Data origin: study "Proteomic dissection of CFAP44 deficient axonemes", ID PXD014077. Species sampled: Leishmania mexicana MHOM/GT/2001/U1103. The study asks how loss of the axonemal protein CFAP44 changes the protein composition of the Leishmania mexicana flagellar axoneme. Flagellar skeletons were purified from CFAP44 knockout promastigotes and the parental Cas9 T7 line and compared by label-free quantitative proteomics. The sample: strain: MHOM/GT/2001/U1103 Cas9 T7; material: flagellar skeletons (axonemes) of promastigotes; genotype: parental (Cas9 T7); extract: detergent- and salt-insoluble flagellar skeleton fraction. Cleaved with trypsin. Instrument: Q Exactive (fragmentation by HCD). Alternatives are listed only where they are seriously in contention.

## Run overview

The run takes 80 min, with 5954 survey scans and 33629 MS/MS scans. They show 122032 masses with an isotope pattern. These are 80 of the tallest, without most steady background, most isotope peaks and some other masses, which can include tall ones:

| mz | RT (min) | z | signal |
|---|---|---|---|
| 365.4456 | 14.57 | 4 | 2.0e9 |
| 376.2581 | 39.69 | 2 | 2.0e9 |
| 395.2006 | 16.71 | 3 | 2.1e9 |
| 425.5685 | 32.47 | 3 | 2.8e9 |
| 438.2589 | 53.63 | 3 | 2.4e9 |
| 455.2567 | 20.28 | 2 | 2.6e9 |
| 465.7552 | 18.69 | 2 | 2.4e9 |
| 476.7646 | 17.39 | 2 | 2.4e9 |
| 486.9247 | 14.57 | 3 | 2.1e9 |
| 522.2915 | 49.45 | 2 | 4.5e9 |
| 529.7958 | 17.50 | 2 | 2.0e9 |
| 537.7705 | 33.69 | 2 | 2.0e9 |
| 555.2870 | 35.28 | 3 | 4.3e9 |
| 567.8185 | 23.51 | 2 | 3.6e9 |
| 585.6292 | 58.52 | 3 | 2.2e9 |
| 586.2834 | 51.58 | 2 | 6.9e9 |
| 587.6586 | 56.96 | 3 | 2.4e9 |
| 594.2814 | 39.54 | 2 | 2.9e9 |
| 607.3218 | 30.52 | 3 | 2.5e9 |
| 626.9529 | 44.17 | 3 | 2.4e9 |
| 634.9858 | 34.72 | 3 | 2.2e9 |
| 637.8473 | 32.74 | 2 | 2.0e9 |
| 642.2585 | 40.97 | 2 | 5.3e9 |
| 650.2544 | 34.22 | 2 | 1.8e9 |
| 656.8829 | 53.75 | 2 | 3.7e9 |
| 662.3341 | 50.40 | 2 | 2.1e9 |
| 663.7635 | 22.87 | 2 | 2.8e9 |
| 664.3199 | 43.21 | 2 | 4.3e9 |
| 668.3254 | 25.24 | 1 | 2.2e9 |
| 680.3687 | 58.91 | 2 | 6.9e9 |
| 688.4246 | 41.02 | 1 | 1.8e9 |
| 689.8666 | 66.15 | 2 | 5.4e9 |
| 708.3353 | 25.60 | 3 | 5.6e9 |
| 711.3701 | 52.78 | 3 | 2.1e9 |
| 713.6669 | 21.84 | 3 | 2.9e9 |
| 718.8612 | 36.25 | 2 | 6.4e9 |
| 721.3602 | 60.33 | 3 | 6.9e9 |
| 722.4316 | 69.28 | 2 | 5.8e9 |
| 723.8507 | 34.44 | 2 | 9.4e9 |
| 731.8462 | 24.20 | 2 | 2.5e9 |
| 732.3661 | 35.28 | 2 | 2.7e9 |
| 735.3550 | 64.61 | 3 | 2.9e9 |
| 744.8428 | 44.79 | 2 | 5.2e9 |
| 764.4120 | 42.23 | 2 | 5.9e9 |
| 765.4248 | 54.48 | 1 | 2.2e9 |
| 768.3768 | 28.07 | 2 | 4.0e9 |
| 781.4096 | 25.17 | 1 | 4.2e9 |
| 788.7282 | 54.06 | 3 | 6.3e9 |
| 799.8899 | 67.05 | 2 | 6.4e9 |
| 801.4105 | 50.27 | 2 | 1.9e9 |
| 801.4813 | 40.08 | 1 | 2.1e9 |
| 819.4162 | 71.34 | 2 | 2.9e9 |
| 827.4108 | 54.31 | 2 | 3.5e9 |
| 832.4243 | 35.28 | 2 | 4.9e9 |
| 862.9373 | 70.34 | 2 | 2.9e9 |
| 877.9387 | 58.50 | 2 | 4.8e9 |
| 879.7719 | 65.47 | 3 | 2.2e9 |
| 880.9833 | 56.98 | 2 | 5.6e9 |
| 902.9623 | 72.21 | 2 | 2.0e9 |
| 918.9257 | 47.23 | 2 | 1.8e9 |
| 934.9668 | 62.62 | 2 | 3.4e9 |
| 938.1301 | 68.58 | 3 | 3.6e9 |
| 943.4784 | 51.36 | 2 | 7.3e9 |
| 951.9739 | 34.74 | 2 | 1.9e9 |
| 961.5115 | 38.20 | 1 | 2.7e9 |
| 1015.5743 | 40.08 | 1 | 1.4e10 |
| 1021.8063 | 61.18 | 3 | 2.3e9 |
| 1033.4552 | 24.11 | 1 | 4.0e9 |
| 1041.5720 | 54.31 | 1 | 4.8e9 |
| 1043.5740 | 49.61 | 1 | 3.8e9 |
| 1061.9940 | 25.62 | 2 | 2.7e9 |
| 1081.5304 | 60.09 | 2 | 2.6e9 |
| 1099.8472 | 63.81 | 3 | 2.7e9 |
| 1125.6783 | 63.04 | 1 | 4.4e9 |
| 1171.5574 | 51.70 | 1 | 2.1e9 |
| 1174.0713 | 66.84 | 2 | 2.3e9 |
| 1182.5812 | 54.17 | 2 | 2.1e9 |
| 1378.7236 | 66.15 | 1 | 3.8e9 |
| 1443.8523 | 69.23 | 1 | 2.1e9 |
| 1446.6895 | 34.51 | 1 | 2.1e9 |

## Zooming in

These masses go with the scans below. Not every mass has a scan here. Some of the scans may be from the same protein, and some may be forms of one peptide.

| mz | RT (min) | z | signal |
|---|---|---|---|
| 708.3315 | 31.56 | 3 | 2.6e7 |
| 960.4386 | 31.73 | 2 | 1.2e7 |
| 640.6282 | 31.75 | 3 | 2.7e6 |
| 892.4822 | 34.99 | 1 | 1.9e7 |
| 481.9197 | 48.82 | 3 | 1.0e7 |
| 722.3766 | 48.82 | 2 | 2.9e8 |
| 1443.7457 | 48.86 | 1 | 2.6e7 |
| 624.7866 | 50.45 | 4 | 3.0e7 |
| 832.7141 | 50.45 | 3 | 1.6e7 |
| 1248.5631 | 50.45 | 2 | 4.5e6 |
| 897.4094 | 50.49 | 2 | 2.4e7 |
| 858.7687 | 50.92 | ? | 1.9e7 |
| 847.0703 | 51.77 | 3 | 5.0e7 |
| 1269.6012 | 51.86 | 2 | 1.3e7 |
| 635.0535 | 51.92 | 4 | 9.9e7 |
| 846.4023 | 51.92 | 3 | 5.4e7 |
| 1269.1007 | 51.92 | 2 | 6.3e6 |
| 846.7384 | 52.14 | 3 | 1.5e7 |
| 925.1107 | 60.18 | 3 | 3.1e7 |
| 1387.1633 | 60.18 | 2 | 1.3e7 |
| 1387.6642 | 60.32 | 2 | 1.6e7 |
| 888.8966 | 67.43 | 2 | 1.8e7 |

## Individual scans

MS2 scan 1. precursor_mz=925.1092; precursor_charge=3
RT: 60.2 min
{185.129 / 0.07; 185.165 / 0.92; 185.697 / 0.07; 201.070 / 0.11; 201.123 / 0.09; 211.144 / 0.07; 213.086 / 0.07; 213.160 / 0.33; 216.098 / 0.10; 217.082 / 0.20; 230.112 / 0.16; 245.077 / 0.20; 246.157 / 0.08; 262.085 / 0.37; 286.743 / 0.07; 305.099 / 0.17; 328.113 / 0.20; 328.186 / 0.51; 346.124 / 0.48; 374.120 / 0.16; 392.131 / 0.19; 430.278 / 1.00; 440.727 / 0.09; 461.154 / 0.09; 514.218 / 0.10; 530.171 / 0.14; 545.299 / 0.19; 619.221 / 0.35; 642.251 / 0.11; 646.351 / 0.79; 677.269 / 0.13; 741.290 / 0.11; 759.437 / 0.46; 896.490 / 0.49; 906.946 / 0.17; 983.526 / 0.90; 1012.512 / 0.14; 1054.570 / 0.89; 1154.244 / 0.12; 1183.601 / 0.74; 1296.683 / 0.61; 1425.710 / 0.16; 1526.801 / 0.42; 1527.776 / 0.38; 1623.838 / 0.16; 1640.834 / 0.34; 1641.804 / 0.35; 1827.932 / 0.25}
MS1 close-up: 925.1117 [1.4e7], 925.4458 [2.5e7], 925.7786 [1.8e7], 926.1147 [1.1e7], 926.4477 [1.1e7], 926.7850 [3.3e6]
Peak identities: 185.129 is int AI, 185.165 is a2, 213.160 is b2, 216.098 is int NT, 217.082 is int TD, 230.112 is int TQ, 245.077 is int DE, 246.157 is y2, 262.085 is int TC[+57.0215], 328.113 is int DET-H2O, 328.186 is b3, 346.124 is int DET, 430.278 is y4, 545.299 is y5, 646.351 is y6, 759.437 is y7, 896.490 is y8, 983.526 is y9, 1054.570 is y10, 1183.601 is y11, 1296.683 is y12, 1425.710 is y13, 1526.801 is y14, 1640.834 is y15
Interpretation: VLDETC[+57.0215]TQWNTELEASHITDAIAR
Estimated confidence: almost certain
Next best: -
From: Uncharacterized protein (LMXM_33_0910, E9B4R2)

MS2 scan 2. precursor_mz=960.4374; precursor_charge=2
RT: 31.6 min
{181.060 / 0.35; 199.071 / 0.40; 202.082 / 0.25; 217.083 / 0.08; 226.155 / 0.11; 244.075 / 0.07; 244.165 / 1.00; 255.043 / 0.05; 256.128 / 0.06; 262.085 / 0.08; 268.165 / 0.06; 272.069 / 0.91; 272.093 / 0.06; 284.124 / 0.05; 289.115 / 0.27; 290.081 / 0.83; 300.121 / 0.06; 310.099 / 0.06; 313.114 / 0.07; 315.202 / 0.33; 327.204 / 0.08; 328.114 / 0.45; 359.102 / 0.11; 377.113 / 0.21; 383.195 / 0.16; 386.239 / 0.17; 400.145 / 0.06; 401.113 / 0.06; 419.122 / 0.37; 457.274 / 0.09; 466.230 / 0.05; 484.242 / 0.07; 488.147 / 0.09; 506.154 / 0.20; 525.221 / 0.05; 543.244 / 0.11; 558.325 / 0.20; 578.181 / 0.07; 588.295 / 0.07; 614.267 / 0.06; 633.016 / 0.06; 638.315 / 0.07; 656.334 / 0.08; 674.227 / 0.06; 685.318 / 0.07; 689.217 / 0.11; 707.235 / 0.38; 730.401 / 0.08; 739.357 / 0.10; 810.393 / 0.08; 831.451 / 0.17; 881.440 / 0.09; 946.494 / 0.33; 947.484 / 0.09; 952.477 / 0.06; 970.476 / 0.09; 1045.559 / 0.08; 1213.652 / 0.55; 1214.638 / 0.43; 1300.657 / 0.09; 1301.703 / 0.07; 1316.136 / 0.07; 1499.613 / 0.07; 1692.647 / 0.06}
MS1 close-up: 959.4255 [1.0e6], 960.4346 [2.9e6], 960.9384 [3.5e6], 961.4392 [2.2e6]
Peak identities: 199.071 is int ES-H2O, 202.082 is int SN, 217.083 is int ES, 226.155 is y2-H2O, 244.165 is y2, 256.128 is int SPA, 262.085 is a2, 268.165 is int PAV, 272.069 is b2-H2O, 289.115 is int SNS, 290.081 is b2, 315.202 is y3, 359.102 is int C[+57.0215]ES-H2O, 377.113 is int C[+57.0215]ES, 383.195 is int PAVD, 386.239 is y4, 401.113 is b3-H2O, 419.122 is b3, 457.274 is y5, 484.242 is int PAVDT, 488.147 is b4-H2O, 506.154 is b4, 558.325 is y6, 689.217 is b6-H2O, 707.235 is b6, 730.401 is y8, 831.451 is y9, 946.494 is y10, 1045.559 is y11, 1213.652 is y13, 1300.657 is y14
Interpretation: [+42.0106]-SC[+57.0215]ESNSPAVDTTATAAAPK
Estimated confidence: almost certain
Next best: -
From: Uncharacterized protein (LMXM_36_2550, E9AT32)

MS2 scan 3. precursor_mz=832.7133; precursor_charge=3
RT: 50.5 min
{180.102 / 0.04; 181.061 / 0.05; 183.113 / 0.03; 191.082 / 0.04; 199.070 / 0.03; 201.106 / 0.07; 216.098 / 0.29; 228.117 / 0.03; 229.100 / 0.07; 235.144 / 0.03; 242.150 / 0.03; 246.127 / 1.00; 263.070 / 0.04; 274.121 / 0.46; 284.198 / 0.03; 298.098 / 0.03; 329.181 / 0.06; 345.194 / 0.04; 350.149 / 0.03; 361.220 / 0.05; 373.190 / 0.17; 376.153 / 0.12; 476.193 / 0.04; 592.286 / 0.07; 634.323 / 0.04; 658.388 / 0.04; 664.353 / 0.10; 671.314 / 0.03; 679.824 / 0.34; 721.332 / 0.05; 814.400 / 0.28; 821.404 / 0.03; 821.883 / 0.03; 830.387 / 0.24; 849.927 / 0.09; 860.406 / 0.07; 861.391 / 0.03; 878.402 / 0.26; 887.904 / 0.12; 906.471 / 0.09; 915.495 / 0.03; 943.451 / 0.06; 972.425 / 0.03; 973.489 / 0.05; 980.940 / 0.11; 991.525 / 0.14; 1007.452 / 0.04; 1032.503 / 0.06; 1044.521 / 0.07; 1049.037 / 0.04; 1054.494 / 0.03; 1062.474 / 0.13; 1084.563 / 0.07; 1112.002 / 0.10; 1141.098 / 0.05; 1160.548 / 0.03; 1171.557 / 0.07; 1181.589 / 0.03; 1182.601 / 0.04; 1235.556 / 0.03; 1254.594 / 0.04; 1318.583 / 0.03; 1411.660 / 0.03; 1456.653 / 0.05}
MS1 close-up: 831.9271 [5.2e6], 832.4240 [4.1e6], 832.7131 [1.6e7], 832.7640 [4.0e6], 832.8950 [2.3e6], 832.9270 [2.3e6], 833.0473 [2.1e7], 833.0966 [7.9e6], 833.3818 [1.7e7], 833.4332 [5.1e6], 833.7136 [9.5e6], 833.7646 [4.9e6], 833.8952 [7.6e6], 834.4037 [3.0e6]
Peak identities: 246.127 is a2, 274.121 is b2, 298.098 is int C[+57.0215]H, 345.194 is a3, 350.149 is int YW, 373.190 is b3, 476.193 is y4-NH3, 592.286 is y5, 671.314 is y11-NH3²⁺, 679.824 is y11²⁺, 721.332 is y6, 830.387 is y14²⁺, 860.406 is y7-NH3, 887.904 is y15²⁺, 972.425 is y16-NH3²⁺, 973.489 is y8-NH3, 980.940 is y16²⁺, 1044.521 is y9-NH3, 1062.474 is y17²⁺, 1112.002 is y18²⁺, 1181.589 is y10-NH3, 1182.601 is y10-NH3 M+1, 1456.653 is y12-NH3
Interpretation: C[+57.0215]IVYWDSVDC[+57.0215]HAIREVC[+57.0215]GTR
Estimated confidence: highly likely
Next best: -
From: Cilia- and flagella-associated protein 52 (LMXM_28_1110, E9AZS9)

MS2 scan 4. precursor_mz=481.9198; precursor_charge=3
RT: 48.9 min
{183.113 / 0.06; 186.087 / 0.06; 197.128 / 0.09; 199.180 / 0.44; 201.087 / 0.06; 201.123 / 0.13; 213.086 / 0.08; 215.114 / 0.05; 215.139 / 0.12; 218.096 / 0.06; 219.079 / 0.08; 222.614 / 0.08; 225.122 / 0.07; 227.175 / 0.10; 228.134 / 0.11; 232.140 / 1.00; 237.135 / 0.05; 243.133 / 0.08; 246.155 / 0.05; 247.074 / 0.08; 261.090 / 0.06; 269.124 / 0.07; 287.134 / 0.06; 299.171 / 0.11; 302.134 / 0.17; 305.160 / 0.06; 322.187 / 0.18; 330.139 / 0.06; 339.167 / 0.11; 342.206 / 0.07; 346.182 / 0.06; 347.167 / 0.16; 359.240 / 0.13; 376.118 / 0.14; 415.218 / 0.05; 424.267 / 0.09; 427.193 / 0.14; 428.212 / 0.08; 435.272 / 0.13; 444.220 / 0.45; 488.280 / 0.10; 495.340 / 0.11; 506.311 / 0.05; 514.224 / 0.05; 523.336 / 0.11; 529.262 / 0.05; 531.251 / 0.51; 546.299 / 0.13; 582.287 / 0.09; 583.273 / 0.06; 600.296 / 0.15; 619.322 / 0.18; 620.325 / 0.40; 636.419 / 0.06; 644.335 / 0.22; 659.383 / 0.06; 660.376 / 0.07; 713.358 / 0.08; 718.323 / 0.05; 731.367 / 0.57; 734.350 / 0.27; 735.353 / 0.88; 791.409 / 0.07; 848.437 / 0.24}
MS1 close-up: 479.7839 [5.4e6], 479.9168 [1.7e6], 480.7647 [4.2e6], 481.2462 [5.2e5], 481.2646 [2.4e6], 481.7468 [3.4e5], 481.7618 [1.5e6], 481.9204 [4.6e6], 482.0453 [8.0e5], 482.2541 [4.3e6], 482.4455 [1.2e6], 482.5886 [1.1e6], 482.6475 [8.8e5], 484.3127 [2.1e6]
Peak identities: 183.113 is int LS-H2O, 186.087 is int NA, 201.087 is int AE, 201.123 is int LS, 213.086 is int PD, 215.114 is y2-NH3, 215.139 is int EL-CO, 222.614 is y4²⁺, 225.122 is int EL-H2O, 228.134 is int LN, 232.140 is y2, 243.133 is int EL, 299.171 is int LNA, 302.134 is b3, 330.139 is y3-NH3, 347.167 is y3, 415.218 is b4, 427.193 is y4-NH3, 428.212 is int AELN, 444.220 is y4, 514.224 is y5-NH3, 529.262 is b5, 531.251 is y5, 582.287 is b6-H2O, 583.273 is b6-NH3, 600.296 is b6, 644.335 is y6, 713.358 is y7-H2O, 731.367 is y7
Interpretation: TAELNALSLSPDGR
Estimated confidence: almost certain
Next best: -
From: Cilia- and flagella-associated protein 52 (LMXM_28_1110, E9AZS9)
Probably co-isolated: LLDMELAR (2+, m/z 480.76): 227.175 is b2, 246.155 is y2, 359.240 is y3, 488.280 is y4, 619.322 is y5, 734.350 is y6

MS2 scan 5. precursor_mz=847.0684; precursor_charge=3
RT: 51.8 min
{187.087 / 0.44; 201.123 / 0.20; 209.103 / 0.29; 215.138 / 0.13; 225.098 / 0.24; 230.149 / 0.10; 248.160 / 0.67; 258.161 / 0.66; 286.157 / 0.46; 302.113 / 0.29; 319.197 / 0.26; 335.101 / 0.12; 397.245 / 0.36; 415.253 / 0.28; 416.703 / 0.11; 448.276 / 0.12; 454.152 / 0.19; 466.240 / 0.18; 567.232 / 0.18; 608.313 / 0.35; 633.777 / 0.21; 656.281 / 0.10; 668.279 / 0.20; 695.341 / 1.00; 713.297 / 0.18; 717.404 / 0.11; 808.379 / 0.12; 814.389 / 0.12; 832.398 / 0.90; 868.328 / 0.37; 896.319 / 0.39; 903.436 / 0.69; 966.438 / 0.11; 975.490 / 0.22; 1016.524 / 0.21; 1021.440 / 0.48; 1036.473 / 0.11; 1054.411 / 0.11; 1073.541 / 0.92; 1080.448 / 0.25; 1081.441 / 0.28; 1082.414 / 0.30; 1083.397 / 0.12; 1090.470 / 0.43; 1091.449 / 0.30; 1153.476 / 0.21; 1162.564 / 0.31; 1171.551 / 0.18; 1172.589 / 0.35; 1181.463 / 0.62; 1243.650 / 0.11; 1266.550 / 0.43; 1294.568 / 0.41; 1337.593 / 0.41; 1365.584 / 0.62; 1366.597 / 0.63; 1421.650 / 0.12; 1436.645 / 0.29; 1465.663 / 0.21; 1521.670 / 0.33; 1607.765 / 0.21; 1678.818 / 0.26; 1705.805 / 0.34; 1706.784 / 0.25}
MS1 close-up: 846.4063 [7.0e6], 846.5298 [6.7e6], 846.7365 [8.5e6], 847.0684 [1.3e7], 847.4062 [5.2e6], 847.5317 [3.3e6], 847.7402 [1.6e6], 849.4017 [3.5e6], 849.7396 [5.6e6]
Peak identities: 201.123 is int SI, 209.103 is int AH, 215.138 is int IT, 225.098 is int HS, 230.149 is y2-H2O, 248.160 is y2, 258.161 is a2, 286.157 is b2, 302.113 is int WD, 335.101 is int SC[+57.0215]S, 416.703 is y7²⁺, 448.276 is y4, 608.313 is y5, 695.341 is y6, 814.389 is y7-H2O, 832.398 is y7, 903.436 is y8, 1016.524 is y9, 1021.440 is b8, 1036.473 is b18-H2O²⁺, 1073.541 is y10, 1080.448 is b19-NH3²⁺, 1153.476 is a9, 1172.589 is y11, 1181.463 is b9, 1243.650 is y12, 1294.568 is b10, 1337.593 is a11, 1365.584 is b11, 1366.597 is b11 M+1, 1521.670 is b13, 1705.805 is b15
Interpretation: VWDYDRGEC[+57.0215]IAVGLAHSC[+57.0215]SITK with an M+2 precursor
Estimated confidence: almost certain
Next best: -
From: Cilia- and flagella-associated protein 52 (LMXM_28_1110, E9AZS9)

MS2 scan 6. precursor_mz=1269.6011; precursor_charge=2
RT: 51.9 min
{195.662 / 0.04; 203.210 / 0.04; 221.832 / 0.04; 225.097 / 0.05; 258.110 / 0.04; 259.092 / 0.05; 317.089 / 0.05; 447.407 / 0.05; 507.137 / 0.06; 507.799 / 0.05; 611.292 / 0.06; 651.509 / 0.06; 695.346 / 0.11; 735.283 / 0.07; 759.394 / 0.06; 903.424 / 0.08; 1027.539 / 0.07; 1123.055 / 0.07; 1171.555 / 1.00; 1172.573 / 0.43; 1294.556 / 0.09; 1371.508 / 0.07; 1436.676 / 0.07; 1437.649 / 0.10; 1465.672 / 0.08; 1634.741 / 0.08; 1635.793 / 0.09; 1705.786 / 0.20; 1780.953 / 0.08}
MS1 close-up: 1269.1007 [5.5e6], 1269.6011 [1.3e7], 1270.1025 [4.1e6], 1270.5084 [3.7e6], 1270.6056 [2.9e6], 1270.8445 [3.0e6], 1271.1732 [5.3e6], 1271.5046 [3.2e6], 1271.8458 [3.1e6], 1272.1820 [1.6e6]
Peak identities: 695.346 is y6, 903.424 is y8, 1294.556 is b10, 1634.741 is b14, 1705.786 is b15
Interpretation: VWDYDRGEC[+57.0215]IAVGLAHSC[+57.0215]SITK with an M+1 precursor
Estimated confidence: about even
Next best: -
From: Cilia- and flagella-associated protein 52 (LMXM_28_1110, E9AZS9), if the peptide is right

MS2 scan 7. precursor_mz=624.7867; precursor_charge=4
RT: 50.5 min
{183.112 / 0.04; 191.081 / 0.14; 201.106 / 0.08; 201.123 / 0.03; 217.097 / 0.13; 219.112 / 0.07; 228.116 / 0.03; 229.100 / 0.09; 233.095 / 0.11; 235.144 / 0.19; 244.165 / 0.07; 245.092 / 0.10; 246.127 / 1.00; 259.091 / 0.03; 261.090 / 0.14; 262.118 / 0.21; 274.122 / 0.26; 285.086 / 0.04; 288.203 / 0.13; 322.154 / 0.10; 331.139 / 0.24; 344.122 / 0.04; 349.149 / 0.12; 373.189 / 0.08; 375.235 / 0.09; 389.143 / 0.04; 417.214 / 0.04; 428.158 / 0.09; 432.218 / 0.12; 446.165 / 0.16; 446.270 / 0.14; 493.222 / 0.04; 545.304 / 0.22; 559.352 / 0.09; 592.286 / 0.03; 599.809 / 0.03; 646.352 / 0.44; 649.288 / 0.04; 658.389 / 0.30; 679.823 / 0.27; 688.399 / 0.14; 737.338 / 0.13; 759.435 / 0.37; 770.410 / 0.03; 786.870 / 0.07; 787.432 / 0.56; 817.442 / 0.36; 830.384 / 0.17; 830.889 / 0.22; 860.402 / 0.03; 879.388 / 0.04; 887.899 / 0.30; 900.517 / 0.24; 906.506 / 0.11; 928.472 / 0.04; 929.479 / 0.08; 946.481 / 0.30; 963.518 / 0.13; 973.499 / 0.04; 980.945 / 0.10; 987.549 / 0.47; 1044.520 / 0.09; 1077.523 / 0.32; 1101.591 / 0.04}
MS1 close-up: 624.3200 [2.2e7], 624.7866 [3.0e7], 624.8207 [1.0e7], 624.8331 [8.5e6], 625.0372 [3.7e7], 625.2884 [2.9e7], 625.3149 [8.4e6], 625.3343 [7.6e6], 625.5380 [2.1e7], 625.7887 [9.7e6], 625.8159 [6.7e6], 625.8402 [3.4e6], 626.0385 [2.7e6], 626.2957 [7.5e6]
Same neutral mass as scan 3, at another charge and at about the same time. The peaks in common include that scan's b2, b3, y5, y11²⁺, y14²⁺, y15²⁺ and y16²⁺.
Peak identities: 246.127 is a2, 274.122 is b2, 373.189 is b3, 389.143 is int WDS, 493.222 is y4, 592.286 is y5, 599.809 is y10²⁺, 679.823 is y11²⁺, 737.338 is y12²⁺, 786.870 is y13²⁺, 830.384 is y14²⁺, 830.889 is y14²⁺ M+1, 860.402 is y7-NH3, 879.388 is b14-H2O²⁺, 887.899 is y15²⁺, 973.499 is y8-NH3, 980.945 is y16²⁺, 1044.520 is y9-NH3
Interpretation: C[+57.0215]IVYWDSVDC[+57.0215]HAIREVC[+57.0215]GTR
Estimated confidence: almost certain
Next best: -
From: Cilia- and flagella-associated protein 52 (LMXM_28_1110, E9AZS9)
Probably co-isolated: DGNGFISAAELR (2+, m/z 625.31): 288.203 is y2, 344.122 is b4, 646.352 is y6, 759.435 is y7, 906.506 is y8, 963.518 is y9

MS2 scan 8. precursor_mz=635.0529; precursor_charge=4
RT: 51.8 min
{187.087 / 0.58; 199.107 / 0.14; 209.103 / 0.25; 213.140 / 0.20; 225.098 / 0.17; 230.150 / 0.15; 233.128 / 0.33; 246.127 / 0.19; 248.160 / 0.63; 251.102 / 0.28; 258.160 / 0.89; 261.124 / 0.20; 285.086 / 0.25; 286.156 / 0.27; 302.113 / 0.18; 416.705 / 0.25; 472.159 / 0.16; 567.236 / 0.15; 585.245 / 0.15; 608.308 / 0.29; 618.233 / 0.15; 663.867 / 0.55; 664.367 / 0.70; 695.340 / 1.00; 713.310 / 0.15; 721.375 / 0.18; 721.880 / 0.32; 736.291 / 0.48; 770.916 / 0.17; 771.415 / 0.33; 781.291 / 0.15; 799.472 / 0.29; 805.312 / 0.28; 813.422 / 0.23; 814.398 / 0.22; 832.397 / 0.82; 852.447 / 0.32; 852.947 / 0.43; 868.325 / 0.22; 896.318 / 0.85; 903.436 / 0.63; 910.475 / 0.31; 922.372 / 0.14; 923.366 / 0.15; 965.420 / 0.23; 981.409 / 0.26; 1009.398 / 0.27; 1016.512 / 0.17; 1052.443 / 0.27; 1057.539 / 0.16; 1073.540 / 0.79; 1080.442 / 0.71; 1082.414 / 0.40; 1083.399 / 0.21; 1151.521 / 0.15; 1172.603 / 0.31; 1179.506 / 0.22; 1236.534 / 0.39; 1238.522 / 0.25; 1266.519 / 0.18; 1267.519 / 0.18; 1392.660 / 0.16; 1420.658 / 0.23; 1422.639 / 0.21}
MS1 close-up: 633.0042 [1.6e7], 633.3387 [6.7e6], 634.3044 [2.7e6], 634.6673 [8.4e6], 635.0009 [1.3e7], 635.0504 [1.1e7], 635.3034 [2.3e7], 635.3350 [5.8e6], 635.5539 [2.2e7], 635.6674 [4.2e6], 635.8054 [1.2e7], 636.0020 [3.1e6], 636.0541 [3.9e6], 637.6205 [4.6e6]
Peak identities: 230.150 is y2-H2O, 248.160 is y2, 258.160 is a2, 286.156 is b2, 416.705 is y7²⁺, 472.159 is int HSC[+57.0215]S, 608.308 is y5, 695.340 is y6, 832.397 is y7, 903.436 is y8, 1016.512 is y9, 1073.540 is y10, 1172.603 is y11
Interpretation: VWDYDRGEC[+57.0215]IAVGLAHSC[+57.0215]SITK
Estimated confidence: highly likely
Next best: -
From: Cilia- and flagella-associated protein 52 (LMXM_28_1110, E9AZS9)

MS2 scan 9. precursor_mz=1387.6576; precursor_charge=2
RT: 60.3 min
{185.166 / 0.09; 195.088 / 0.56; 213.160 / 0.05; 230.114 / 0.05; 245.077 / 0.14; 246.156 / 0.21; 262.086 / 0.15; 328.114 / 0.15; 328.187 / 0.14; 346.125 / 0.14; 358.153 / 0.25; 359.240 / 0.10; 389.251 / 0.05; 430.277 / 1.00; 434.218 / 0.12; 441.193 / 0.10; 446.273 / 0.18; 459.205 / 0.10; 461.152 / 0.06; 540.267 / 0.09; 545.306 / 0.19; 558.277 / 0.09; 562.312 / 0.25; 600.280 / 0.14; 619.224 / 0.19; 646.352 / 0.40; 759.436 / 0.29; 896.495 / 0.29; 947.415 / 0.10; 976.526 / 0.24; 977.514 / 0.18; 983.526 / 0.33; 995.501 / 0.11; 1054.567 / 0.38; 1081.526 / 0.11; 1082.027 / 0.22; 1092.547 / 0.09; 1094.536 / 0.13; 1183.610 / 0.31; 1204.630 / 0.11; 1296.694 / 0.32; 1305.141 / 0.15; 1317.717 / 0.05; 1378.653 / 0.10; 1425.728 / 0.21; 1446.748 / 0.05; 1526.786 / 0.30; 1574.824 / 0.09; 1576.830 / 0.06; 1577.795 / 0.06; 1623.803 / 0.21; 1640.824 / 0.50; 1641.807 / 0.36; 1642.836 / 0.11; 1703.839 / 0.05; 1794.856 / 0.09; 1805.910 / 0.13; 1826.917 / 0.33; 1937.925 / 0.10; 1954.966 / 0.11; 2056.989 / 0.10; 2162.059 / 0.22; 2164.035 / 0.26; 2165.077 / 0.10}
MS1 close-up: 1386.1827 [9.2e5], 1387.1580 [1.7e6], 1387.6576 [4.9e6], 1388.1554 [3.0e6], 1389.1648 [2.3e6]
Peak identities: 185.166 is a2, 213.160 is b2, 230.114 is int TQ, 245.077 is int DE, 246.156 is y2, 262.086 is int TC[+57.0215], 328.114 is int DET-H2O, 328.187 is b3, 346.125 is int DET, 359.240 is y3, 430.277 is y4, 459.205 is int LDET, 540.267 is b5-H2O, 545.306 is y5, 558.277 is b5, 646.352 is y6, 759.436 is y7, 896.495 is y8, 947.415 is b8, 983.526 is y9, 1054.567 is y10, 1183.610 is y11, 1296.694 is y12, 1378.653 is parent-NH3²⁺, 1425.728 is y13, 1526.786 is y14, 1623.803 is y15-NH3, 1640.824 is y15, 1826.917 is y16, 1937.925 is y17-NH3, 1954.966 is y17
Interpretation: VLDETC[+57.0215]TQWNTELEASHITDAIAR with an M+1 precursor
Estimated confidence: almost certain
Next best: -
From: Uncharacterized protein (LMXM_33_0910, E9B4R2)

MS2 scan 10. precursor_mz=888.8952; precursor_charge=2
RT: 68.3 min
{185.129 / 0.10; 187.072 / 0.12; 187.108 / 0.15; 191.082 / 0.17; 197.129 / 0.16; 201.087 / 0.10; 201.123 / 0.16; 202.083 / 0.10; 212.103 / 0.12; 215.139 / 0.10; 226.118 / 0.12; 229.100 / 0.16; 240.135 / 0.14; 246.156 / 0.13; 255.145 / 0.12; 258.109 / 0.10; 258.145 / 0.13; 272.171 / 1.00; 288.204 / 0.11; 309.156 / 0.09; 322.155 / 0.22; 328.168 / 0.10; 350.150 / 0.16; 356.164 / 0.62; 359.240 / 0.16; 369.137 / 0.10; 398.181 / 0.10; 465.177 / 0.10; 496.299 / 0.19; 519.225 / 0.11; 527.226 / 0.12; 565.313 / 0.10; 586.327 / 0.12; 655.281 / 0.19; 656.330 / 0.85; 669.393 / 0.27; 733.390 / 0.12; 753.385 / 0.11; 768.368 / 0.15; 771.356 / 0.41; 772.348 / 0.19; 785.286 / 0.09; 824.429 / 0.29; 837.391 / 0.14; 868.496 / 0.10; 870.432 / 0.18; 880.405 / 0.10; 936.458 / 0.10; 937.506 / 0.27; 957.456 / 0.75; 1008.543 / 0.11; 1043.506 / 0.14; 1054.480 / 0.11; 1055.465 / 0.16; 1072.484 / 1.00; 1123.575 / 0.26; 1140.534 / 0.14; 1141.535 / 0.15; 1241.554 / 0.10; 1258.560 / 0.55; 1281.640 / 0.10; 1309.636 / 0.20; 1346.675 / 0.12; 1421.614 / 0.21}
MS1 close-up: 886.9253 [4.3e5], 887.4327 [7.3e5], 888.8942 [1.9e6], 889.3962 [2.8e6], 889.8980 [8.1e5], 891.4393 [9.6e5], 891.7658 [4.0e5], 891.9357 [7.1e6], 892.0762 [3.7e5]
Peak identities: 185.129 is int AI, 187.108 is int SV, 229.100 is a2, 288.204 is y2, 322.155 is int YW-CO, 328.168 is a3, 350.150 is int YW, 356.164 is b3, 359.240 is y3, 465.177 is int YWD, 496.299 is y4, 519.225 is b4, 656.330 is y5, 771.356 is y6, 870.432 is y7, 957.456 is y8, 1054.480 is y9-H2O, 1055.465 is y9-NH3, 1072.484 is y9, 1258.560 is y10, 1421.614 is y11
Interpretation: C[+39.9949]IVYWDSVDC[+57.0215]HAIR
Estimated confidence: more likely than not
Next best: -
From: Cilia- and flagella-associated protein 52 (LMXM_28_1110, E9AZS9), if the peptide is right

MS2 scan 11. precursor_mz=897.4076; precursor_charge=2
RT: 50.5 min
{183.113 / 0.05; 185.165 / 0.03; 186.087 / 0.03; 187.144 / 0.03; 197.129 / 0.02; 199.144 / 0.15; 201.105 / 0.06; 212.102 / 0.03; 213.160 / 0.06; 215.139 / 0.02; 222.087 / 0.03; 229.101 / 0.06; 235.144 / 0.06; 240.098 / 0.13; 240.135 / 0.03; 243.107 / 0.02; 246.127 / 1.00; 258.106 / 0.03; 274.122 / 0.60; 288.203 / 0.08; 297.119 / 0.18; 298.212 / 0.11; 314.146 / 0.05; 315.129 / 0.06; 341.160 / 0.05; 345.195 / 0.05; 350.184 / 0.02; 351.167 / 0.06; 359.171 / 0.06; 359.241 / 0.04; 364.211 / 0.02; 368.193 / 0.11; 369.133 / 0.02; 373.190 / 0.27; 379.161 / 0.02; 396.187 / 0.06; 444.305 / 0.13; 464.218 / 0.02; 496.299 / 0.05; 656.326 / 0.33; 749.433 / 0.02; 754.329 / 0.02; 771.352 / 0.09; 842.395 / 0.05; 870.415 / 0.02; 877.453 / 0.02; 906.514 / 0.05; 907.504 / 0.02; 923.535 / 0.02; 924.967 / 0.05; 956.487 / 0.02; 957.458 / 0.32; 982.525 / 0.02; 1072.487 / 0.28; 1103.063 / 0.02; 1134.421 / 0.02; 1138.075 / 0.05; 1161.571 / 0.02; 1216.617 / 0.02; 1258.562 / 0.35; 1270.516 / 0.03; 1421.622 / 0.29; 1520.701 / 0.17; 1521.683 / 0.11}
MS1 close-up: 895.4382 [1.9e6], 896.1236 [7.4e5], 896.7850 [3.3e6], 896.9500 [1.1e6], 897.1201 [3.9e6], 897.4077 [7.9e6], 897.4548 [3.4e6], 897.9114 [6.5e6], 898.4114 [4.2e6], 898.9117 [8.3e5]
Peak identities: 185.165 is int IV-CO, 213.160 is int IV, 246.127 is a2, 274.122 is b2, 288.203 is y2, 345.195 is a3, 359.241 is y3, 369.133 is int C[+57.0215]HA, 373.190 is b3, 496.299 is y4, 656.326 is y5, 754.329 is y6-NH3, 771.352 is y6, 870.415 is y7, 957.458 is y8, 1072.487 is y9, 1258.562 is y10, 1421.622 is y11, 1520.701 is y12
Interpretation: C[+57.0215]IVYWDSVDC[+57.0215]HAIR
Estimated confidence: almost certain
Next best: -
From: Cilia- and flagella-associated protein 52 (LMXM_28_1110, E9AZS9)

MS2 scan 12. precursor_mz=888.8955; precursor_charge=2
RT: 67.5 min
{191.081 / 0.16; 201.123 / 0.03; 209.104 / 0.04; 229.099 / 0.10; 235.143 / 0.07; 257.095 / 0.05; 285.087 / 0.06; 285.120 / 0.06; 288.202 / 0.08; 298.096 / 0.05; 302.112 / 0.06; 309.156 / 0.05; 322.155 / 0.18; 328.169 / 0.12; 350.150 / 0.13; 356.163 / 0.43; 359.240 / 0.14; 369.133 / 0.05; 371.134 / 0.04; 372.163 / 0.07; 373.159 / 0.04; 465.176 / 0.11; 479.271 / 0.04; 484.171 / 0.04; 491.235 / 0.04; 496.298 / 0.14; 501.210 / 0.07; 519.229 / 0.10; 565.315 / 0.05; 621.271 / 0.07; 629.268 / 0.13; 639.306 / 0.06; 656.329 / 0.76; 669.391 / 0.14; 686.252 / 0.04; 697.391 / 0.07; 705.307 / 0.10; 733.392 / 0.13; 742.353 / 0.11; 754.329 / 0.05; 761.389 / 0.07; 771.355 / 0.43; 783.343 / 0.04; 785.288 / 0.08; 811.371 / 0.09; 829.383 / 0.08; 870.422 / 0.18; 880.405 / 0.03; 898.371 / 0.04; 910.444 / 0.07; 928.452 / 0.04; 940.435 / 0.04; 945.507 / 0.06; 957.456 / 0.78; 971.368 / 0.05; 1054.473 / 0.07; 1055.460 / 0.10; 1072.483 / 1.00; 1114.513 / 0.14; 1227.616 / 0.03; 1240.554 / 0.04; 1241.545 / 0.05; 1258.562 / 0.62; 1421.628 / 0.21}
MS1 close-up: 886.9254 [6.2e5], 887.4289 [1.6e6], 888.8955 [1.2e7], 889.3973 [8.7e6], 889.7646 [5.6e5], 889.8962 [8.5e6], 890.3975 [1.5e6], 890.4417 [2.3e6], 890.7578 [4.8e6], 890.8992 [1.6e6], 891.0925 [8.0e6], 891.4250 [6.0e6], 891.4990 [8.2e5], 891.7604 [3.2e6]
Compared with scan 11, this peptide measures about 17.02 Da lighter. The peaks in common include scan 11's y4, y5, y6, y7, y8, y9, y10 and y11. Moved by the same mass: that scan's b2 to 257.095, b3 to 356.163.
Peak identities: 209.104 is int HA, 229.099 is a2, 257.095 is b2, 288.202 is y2, 298.096 is int C[+57.0215]H, 302.112 is int WD, 322.155 is int YW-CO, 328.169 is a3, 350.150 is int YW, 356.163 is b3, 359.240 is y3, 369.133 is int C[+57.0215]HA, 465.176 is int YWD, 479.271 is y4-NH3, 491.235 is a4, 496.298 is y4, 519.229 is b4, 621.271 is y10-NH3²⁺, 639.306 is y5-NH3, 656.329 is y5, 705.307 is b5, 754.329 is y6-NH3, 771.355 is y6, 870.422 is y7, 940.435 is y8-NH3, 957.456 is y8, 1054.473 is y9-H2O, 1055.460 is y9-NH3, 1072.483 is y9, 1240.554 is y10-H2O, 1241.545 is y10-NH3, 1258.562 is y10, 1421.628 is y11
Interpretation: C[+39.9949]IVYWDSVDC[+57.0215]HAIR
Estimated confidence: more likely than not
Next best: -
From: Cilia- and flagella-associated protein 52 (LMXM_28_1110, E9AZS9), if the peptide is right

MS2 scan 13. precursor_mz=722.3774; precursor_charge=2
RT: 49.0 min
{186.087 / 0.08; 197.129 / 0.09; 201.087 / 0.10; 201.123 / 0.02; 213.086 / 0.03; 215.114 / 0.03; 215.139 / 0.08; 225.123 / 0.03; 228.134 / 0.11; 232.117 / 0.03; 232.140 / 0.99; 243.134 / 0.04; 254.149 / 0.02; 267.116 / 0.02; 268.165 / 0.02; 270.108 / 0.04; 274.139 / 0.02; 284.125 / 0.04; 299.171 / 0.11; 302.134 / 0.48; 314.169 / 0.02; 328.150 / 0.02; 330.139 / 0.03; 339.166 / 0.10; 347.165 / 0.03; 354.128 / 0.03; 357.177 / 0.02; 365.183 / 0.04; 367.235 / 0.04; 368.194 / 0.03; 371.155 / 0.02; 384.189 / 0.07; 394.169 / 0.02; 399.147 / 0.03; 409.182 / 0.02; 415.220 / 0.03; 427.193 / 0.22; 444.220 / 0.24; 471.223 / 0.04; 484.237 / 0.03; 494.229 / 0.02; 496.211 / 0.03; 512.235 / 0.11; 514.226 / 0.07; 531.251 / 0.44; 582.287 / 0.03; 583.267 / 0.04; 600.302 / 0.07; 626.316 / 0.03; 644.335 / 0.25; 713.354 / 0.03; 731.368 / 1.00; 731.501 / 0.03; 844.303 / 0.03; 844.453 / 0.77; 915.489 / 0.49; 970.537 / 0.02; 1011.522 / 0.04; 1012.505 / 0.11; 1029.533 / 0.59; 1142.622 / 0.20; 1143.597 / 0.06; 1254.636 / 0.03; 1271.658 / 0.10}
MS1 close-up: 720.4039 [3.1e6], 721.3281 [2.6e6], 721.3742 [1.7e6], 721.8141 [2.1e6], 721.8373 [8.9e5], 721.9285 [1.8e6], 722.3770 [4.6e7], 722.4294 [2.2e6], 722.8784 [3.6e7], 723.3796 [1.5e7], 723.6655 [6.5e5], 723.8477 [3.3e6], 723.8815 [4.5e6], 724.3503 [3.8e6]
Same neutral mass as scan 4, in a different charge state and at about the same time. The peaks in common include scan 4's b4, b6, y2, y3, y4, y5, y6 and y7.
Peak identities: 186.087 is int NA, 201.087 is int AE, 201.123 is int LS, 213.086 is int PD, 215.114 is y2-NH3, 215.139 is int EL-CO, 225.123 is int EL-H2O, 228.134 is int LN, 232.140 is y2, 243.134 is int EL, 270.108 is int PDG, 274.139 is a3, 284.125 is b3-H2O, 299.171 is int LNA, 302.134 is b3, 314.169 is int AEL, 330.139 is y3-NH3, 339.166 is int ELN-H2O, 347.165 is y3, 357.177 is int ELN, 415.220 is b4, 427.193 is y4-NH3, 444.220 is y4, 512.235 is b5-NH3, 514.226 is y5-NH3, 531.251 is y5, 582.287 is b6-H2O, 583.267 is b6-NH3, 600.302 is b6, 644.335 is y6, 713.354 is y7-H2O, 731.368 is y7, 844.453 is y8, 915.489 is y9, 1011.522 is y10-H2O, 1012.505 is y10-NH3, 1029.533 is y10, 1142.622 is y11, 1254.636 is y12-NH3, 1271.658 is y12
Interpretation: TAELNALSLSPDGR
Estimated confidence: almost certain
Next best: -
From: Cilia- and flagella-associated protein 52 (LMXM_28_1110, E9AZS9)

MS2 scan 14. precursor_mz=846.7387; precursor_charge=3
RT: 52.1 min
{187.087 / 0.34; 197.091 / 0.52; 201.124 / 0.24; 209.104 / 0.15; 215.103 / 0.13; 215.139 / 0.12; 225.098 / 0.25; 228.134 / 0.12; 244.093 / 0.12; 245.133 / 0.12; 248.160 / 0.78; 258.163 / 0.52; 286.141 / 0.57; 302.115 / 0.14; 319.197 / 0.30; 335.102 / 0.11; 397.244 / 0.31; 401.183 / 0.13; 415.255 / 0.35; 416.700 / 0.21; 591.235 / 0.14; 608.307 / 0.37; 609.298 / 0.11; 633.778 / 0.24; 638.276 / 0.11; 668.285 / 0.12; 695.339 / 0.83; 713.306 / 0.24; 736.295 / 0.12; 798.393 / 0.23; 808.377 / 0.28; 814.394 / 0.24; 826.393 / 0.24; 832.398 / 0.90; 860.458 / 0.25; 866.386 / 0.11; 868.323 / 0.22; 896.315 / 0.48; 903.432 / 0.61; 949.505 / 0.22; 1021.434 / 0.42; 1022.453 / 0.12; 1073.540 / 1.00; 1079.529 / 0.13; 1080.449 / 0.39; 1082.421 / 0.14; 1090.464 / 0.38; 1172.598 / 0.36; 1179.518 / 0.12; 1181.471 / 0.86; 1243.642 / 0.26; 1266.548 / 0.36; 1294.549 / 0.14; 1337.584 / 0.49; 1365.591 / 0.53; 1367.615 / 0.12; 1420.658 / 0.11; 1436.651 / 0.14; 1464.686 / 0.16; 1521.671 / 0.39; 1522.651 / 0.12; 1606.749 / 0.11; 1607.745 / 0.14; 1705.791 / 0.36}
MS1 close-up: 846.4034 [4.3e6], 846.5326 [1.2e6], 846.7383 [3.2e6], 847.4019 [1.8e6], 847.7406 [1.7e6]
Peak identities: 201.124 is int SI, 209.104 is int AH, 215.139 is int IT, 225.098 is int HS, 228.134 is int AVG, 248.160 is y2, 258.163 is a2, 302.115 is int WD, 335.102 is int SC[+57.0215]S, 401.183 is b3, 416.700 is y7²⁺, 591.235 is b9²⁺, 608.307 is y5, 695.339 is y6, 814.394 is y7-H2O, 832.398 is y7, 903.432 is y8, 1021.434 is b8, 1073.540 is y10, 1080.449 is b19-NH3²⁺, 1172.598 is y11, 1181.471 is b9, 1243.642 is y12, 1266.548 is a10, 1294.549 is b10, 1337.584 is a11, 1365.591 is b11, 1521.671 is b13, 1705.791 is b15
Interpretation: VWDYDRGEC[+57.0215]IAVGLAHSC[+57.0215]SITK with an M+1 precursor
Estimated confidence: almost certain
Next best: -
From: Cilia- and flagella-associated protein 52 (LMXM_28_1110, E9AZS9)

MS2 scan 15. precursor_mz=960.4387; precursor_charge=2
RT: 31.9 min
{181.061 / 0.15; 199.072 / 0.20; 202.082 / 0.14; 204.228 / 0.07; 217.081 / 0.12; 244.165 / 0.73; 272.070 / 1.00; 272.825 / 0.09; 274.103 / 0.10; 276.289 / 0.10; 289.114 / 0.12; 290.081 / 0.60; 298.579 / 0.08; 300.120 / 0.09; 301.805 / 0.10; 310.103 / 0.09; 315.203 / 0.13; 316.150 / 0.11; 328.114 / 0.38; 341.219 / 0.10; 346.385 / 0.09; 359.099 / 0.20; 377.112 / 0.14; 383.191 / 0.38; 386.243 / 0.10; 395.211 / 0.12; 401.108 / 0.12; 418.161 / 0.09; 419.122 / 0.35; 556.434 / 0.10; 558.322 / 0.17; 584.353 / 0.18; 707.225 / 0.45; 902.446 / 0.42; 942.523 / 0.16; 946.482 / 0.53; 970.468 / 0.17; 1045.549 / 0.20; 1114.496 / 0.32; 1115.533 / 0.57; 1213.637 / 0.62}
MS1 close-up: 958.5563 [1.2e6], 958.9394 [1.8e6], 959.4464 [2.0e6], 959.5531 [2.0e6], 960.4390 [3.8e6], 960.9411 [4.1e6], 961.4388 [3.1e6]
Same precursor as scan 2 and at about the same time. Shared peaks include that scan's b6, y2, y3, y4, y6, y10, y11 and y13.
Peak identities: 199.072 is int ES-H2O, 202.082 is int SN, 217.081 is int ES, 244.165 is y2, 272.070 is b2-H2O, 289.114 is int SNS, 290.081 is b2, 315.203 is y3, 316.150 is int VDT, 359.099 is int C[+57.0215]ES-H2O, 377.112 is int C[+57.0215]ES, 383.191 is int PAVD, 386.243 is y4, 401.108 is b3-H2O, 419.122 is b3, 558.322 is y6, 707.225 is b6, 946.482 is y10, 1045.549 is y11, 1213.637 is y13
Interpretation: [+42.0106]-SC[+57.0215]ESNSPAVDTTATAAAPK
Estimated confidence: almost certain
Next best: -
From: Uncharacterized protein (LMXM_36_2550, E9AT32)

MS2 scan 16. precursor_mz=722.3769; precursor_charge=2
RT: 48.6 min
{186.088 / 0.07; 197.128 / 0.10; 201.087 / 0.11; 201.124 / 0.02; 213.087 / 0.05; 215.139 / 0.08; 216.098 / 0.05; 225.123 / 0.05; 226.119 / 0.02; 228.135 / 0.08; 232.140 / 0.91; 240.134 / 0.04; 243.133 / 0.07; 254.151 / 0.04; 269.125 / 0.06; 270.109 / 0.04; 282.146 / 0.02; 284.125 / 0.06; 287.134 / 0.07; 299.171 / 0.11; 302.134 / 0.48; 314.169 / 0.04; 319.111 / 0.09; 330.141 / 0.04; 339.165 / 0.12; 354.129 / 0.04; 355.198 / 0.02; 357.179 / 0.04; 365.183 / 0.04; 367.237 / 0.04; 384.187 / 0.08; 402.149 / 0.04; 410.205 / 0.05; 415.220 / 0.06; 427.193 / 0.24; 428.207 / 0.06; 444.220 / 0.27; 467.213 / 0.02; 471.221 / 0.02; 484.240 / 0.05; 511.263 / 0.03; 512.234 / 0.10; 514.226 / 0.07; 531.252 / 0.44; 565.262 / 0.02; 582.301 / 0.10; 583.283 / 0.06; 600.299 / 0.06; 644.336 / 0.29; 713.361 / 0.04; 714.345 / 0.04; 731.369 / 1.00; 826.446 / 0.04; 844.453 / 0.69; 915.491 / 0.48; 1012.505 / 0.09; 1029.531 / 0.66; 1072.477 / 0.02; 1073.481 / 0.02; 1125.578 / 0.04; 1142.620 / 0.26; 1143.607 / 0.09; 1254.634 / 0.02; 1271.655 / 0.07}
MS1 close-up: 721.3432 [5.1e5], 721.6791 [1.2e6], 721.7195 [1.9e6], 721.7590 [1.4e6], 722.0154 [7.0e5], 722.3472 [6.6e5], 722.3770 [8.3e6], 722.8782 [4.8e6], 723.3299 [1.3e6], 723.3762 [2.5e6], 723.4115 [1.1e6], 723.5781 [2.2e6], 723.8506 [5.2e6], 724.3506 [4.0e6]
The same precursor as scan 13 and at about the same time. The peaks in common include scan 13's y5, y6, y7, y8, y9, y10, y11 and y12.
Peak identities: 186.088 is int NA, 201.087 is int AE, 201.124 is int LS, 213.087 is int PD, 215.139 is int EL-CO, 225.123 is int EL-H2O, 228.135 is int LN, 232.140 is y2, 243.133 is int EL, 270.109 is int PDG, 284.125 is b3-H2O, 299.171 is int LNA, 302.134 is b3, 314.169 is int AEL, 330.141 is y3-NH3, 357.179 is y7-H2O²⁺, 415.220 is b4, 427.193 is y4-NH3, 444.220 is y4, 512.234 is b5-NH3, 514.226 is y5-NH3, 531.252 is y5, 600.299 is b6, 644.336 is y6, 714.345 is y7-NH3, 731.369 is y7, 826.446 is y8-H2O, 844.453 is y8, 915.491 is y9, 1012.505 is y10-NH3, 1029.531 is y10, 1142.620 is y11, 1254.634 is y12-NH3, 1271.655 is y12
Interpretation: TAELNALSLSPDGR
Estimated confidence: almost certain
Next best: -
From: Cilia- and flagella-associated protein 52 (LMXM_28_1110, E9AZS9)

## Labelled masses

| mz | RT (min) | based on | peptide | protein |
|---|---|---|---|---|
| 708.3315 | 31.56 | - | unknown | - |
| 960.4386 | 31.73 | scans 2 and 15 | [+42.0106]-SC[+57.0215]ESNSPAVDTTATAAAPK | Uncharacterized protein (E9AT32) |
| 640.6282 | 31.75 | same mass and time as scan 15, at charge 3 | [+42.0106]-SC[+57.0215]ESNSPAVDTTATAAAPK | Uncharacterized protein (E9AT32) |
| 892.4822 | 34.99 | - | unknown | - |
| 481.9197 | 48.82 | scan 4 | TAELNALSLSPDGR | Cilia- and flagella-associated protein 52 (E9AZS9) |
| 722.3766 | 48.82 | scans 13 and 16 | TAELNALSLSPDGR | Cilia- and flagella-associated protein 52 (E9AZS9) |
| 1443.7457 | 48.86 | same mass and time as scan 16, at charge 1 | TAELNALSLSPDGR | Cilia- and flagella-associated protein 52 (E9AZS9) |
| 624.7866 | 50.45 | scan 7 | C[+57.0215]IVYWDSVDC[+57.0215]HAIREVC[+57.0215]GTR | Cilia- and flagella-associated protein 52 (E9AZS9) |
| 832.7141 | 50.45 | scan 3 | C[+57.0215]IVYWDSVDC[+57.0215]HAIREVC[+57.0215]GTR | Cilia- and flagella-associated protein 52 (E9AZS9) |
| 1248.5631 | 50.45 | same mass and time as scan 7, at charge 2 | C[+57.0215]IVYWDSVDC[+57.0215]HAIREVC[+57.0215]GTR | Cilia- and flagella-associated protein 52 (E9AZS9) |
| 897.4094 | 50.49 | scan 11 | C[+57.0215]IVYWDSVDC[+57.0215]HAIR | Cilia- and flagella-associated protein 52 (E9AZS9) |
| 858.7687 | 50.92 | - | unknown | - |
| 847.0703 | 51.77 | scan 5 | VWDYDRGEC[+57.0215]IAVGLAHSC[+57.0215]SITK with an M+2 precursor | Cilia- and flagella-associated protein 52 (E9AZS9) |
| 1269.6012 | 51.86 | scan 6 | VWDYDRGEC[+57.0215]IAVGLAHSC[+57.0215]SITK with an M+1 precursor (uncertain) | Cilia- and flagella-associated protein 52 (E9AZS9), if the peptide is right |
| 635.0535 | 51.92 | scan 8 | VWDYDRGEC[+57.0215]IAVGLAHSC[+57.0215]SITK | Cilia- and flagella-associated protein 52 (E9AZS9) |
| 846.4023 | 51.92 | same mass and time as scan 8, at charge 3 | VWDYDRGEC[+57.0215]IAVGLAHSC[+57.0215]SITK | Cilia- and flagella-associated protein 52 (E9AZS9) |
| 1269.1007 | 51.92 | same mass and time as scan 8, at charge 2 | VWDYDRGEC[+57.0215]IAVGLAHSC[+57.0215]SITK | Cilia- and flagella-associated protein 52 (E9AZS9) |
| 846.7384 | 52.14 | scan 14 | VWDYDRGEC[+57.0215]IAVGLAHSC[+57.0215]SITK with an M+1 precursor | Cilia- and flagella-associated protein 52 (E9AZS9) |
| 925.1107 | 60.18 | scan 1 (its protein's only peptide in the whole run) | VLDETC[+57.0215]TQWNTELEASHITDAIAR | Uncharacterized protein (E9B4R2) (rests on one peptide) |
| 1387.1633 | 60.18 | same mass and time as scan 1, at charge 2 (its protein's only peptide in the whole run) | VLDETC[+57.0215]TQWNTELEASHITDAIAR | Uncharacterized protein (E9B4R2) (rests on one peptide) |
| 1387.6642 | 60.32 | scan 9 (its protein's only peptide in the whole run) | VLDETC[+57.0215]TQWNTELEASHITDAIAR with an M+1 precursor | Uncharacterized protein (E9B4R2) (rests on one peptide) |
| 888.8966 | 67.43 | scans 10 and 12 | C[+39.9949]IVYWDSVDC[+57.0215]HAIR (uncertain) | Cilia- and flagella-associated protein 52 (E9AZS9), if the peptide is right |

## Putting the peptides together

- Scans 3, 4, 5, 7, 8, 11, 13, 14 and 16: 4 peptides of Cilia- and flagella-associated protein 52 (LMXM_28_1110, E9AZS9). These scans cover residues 530-563 and 576-597 of its 629 residues. Scans 6, 10 and 12 may belong here too.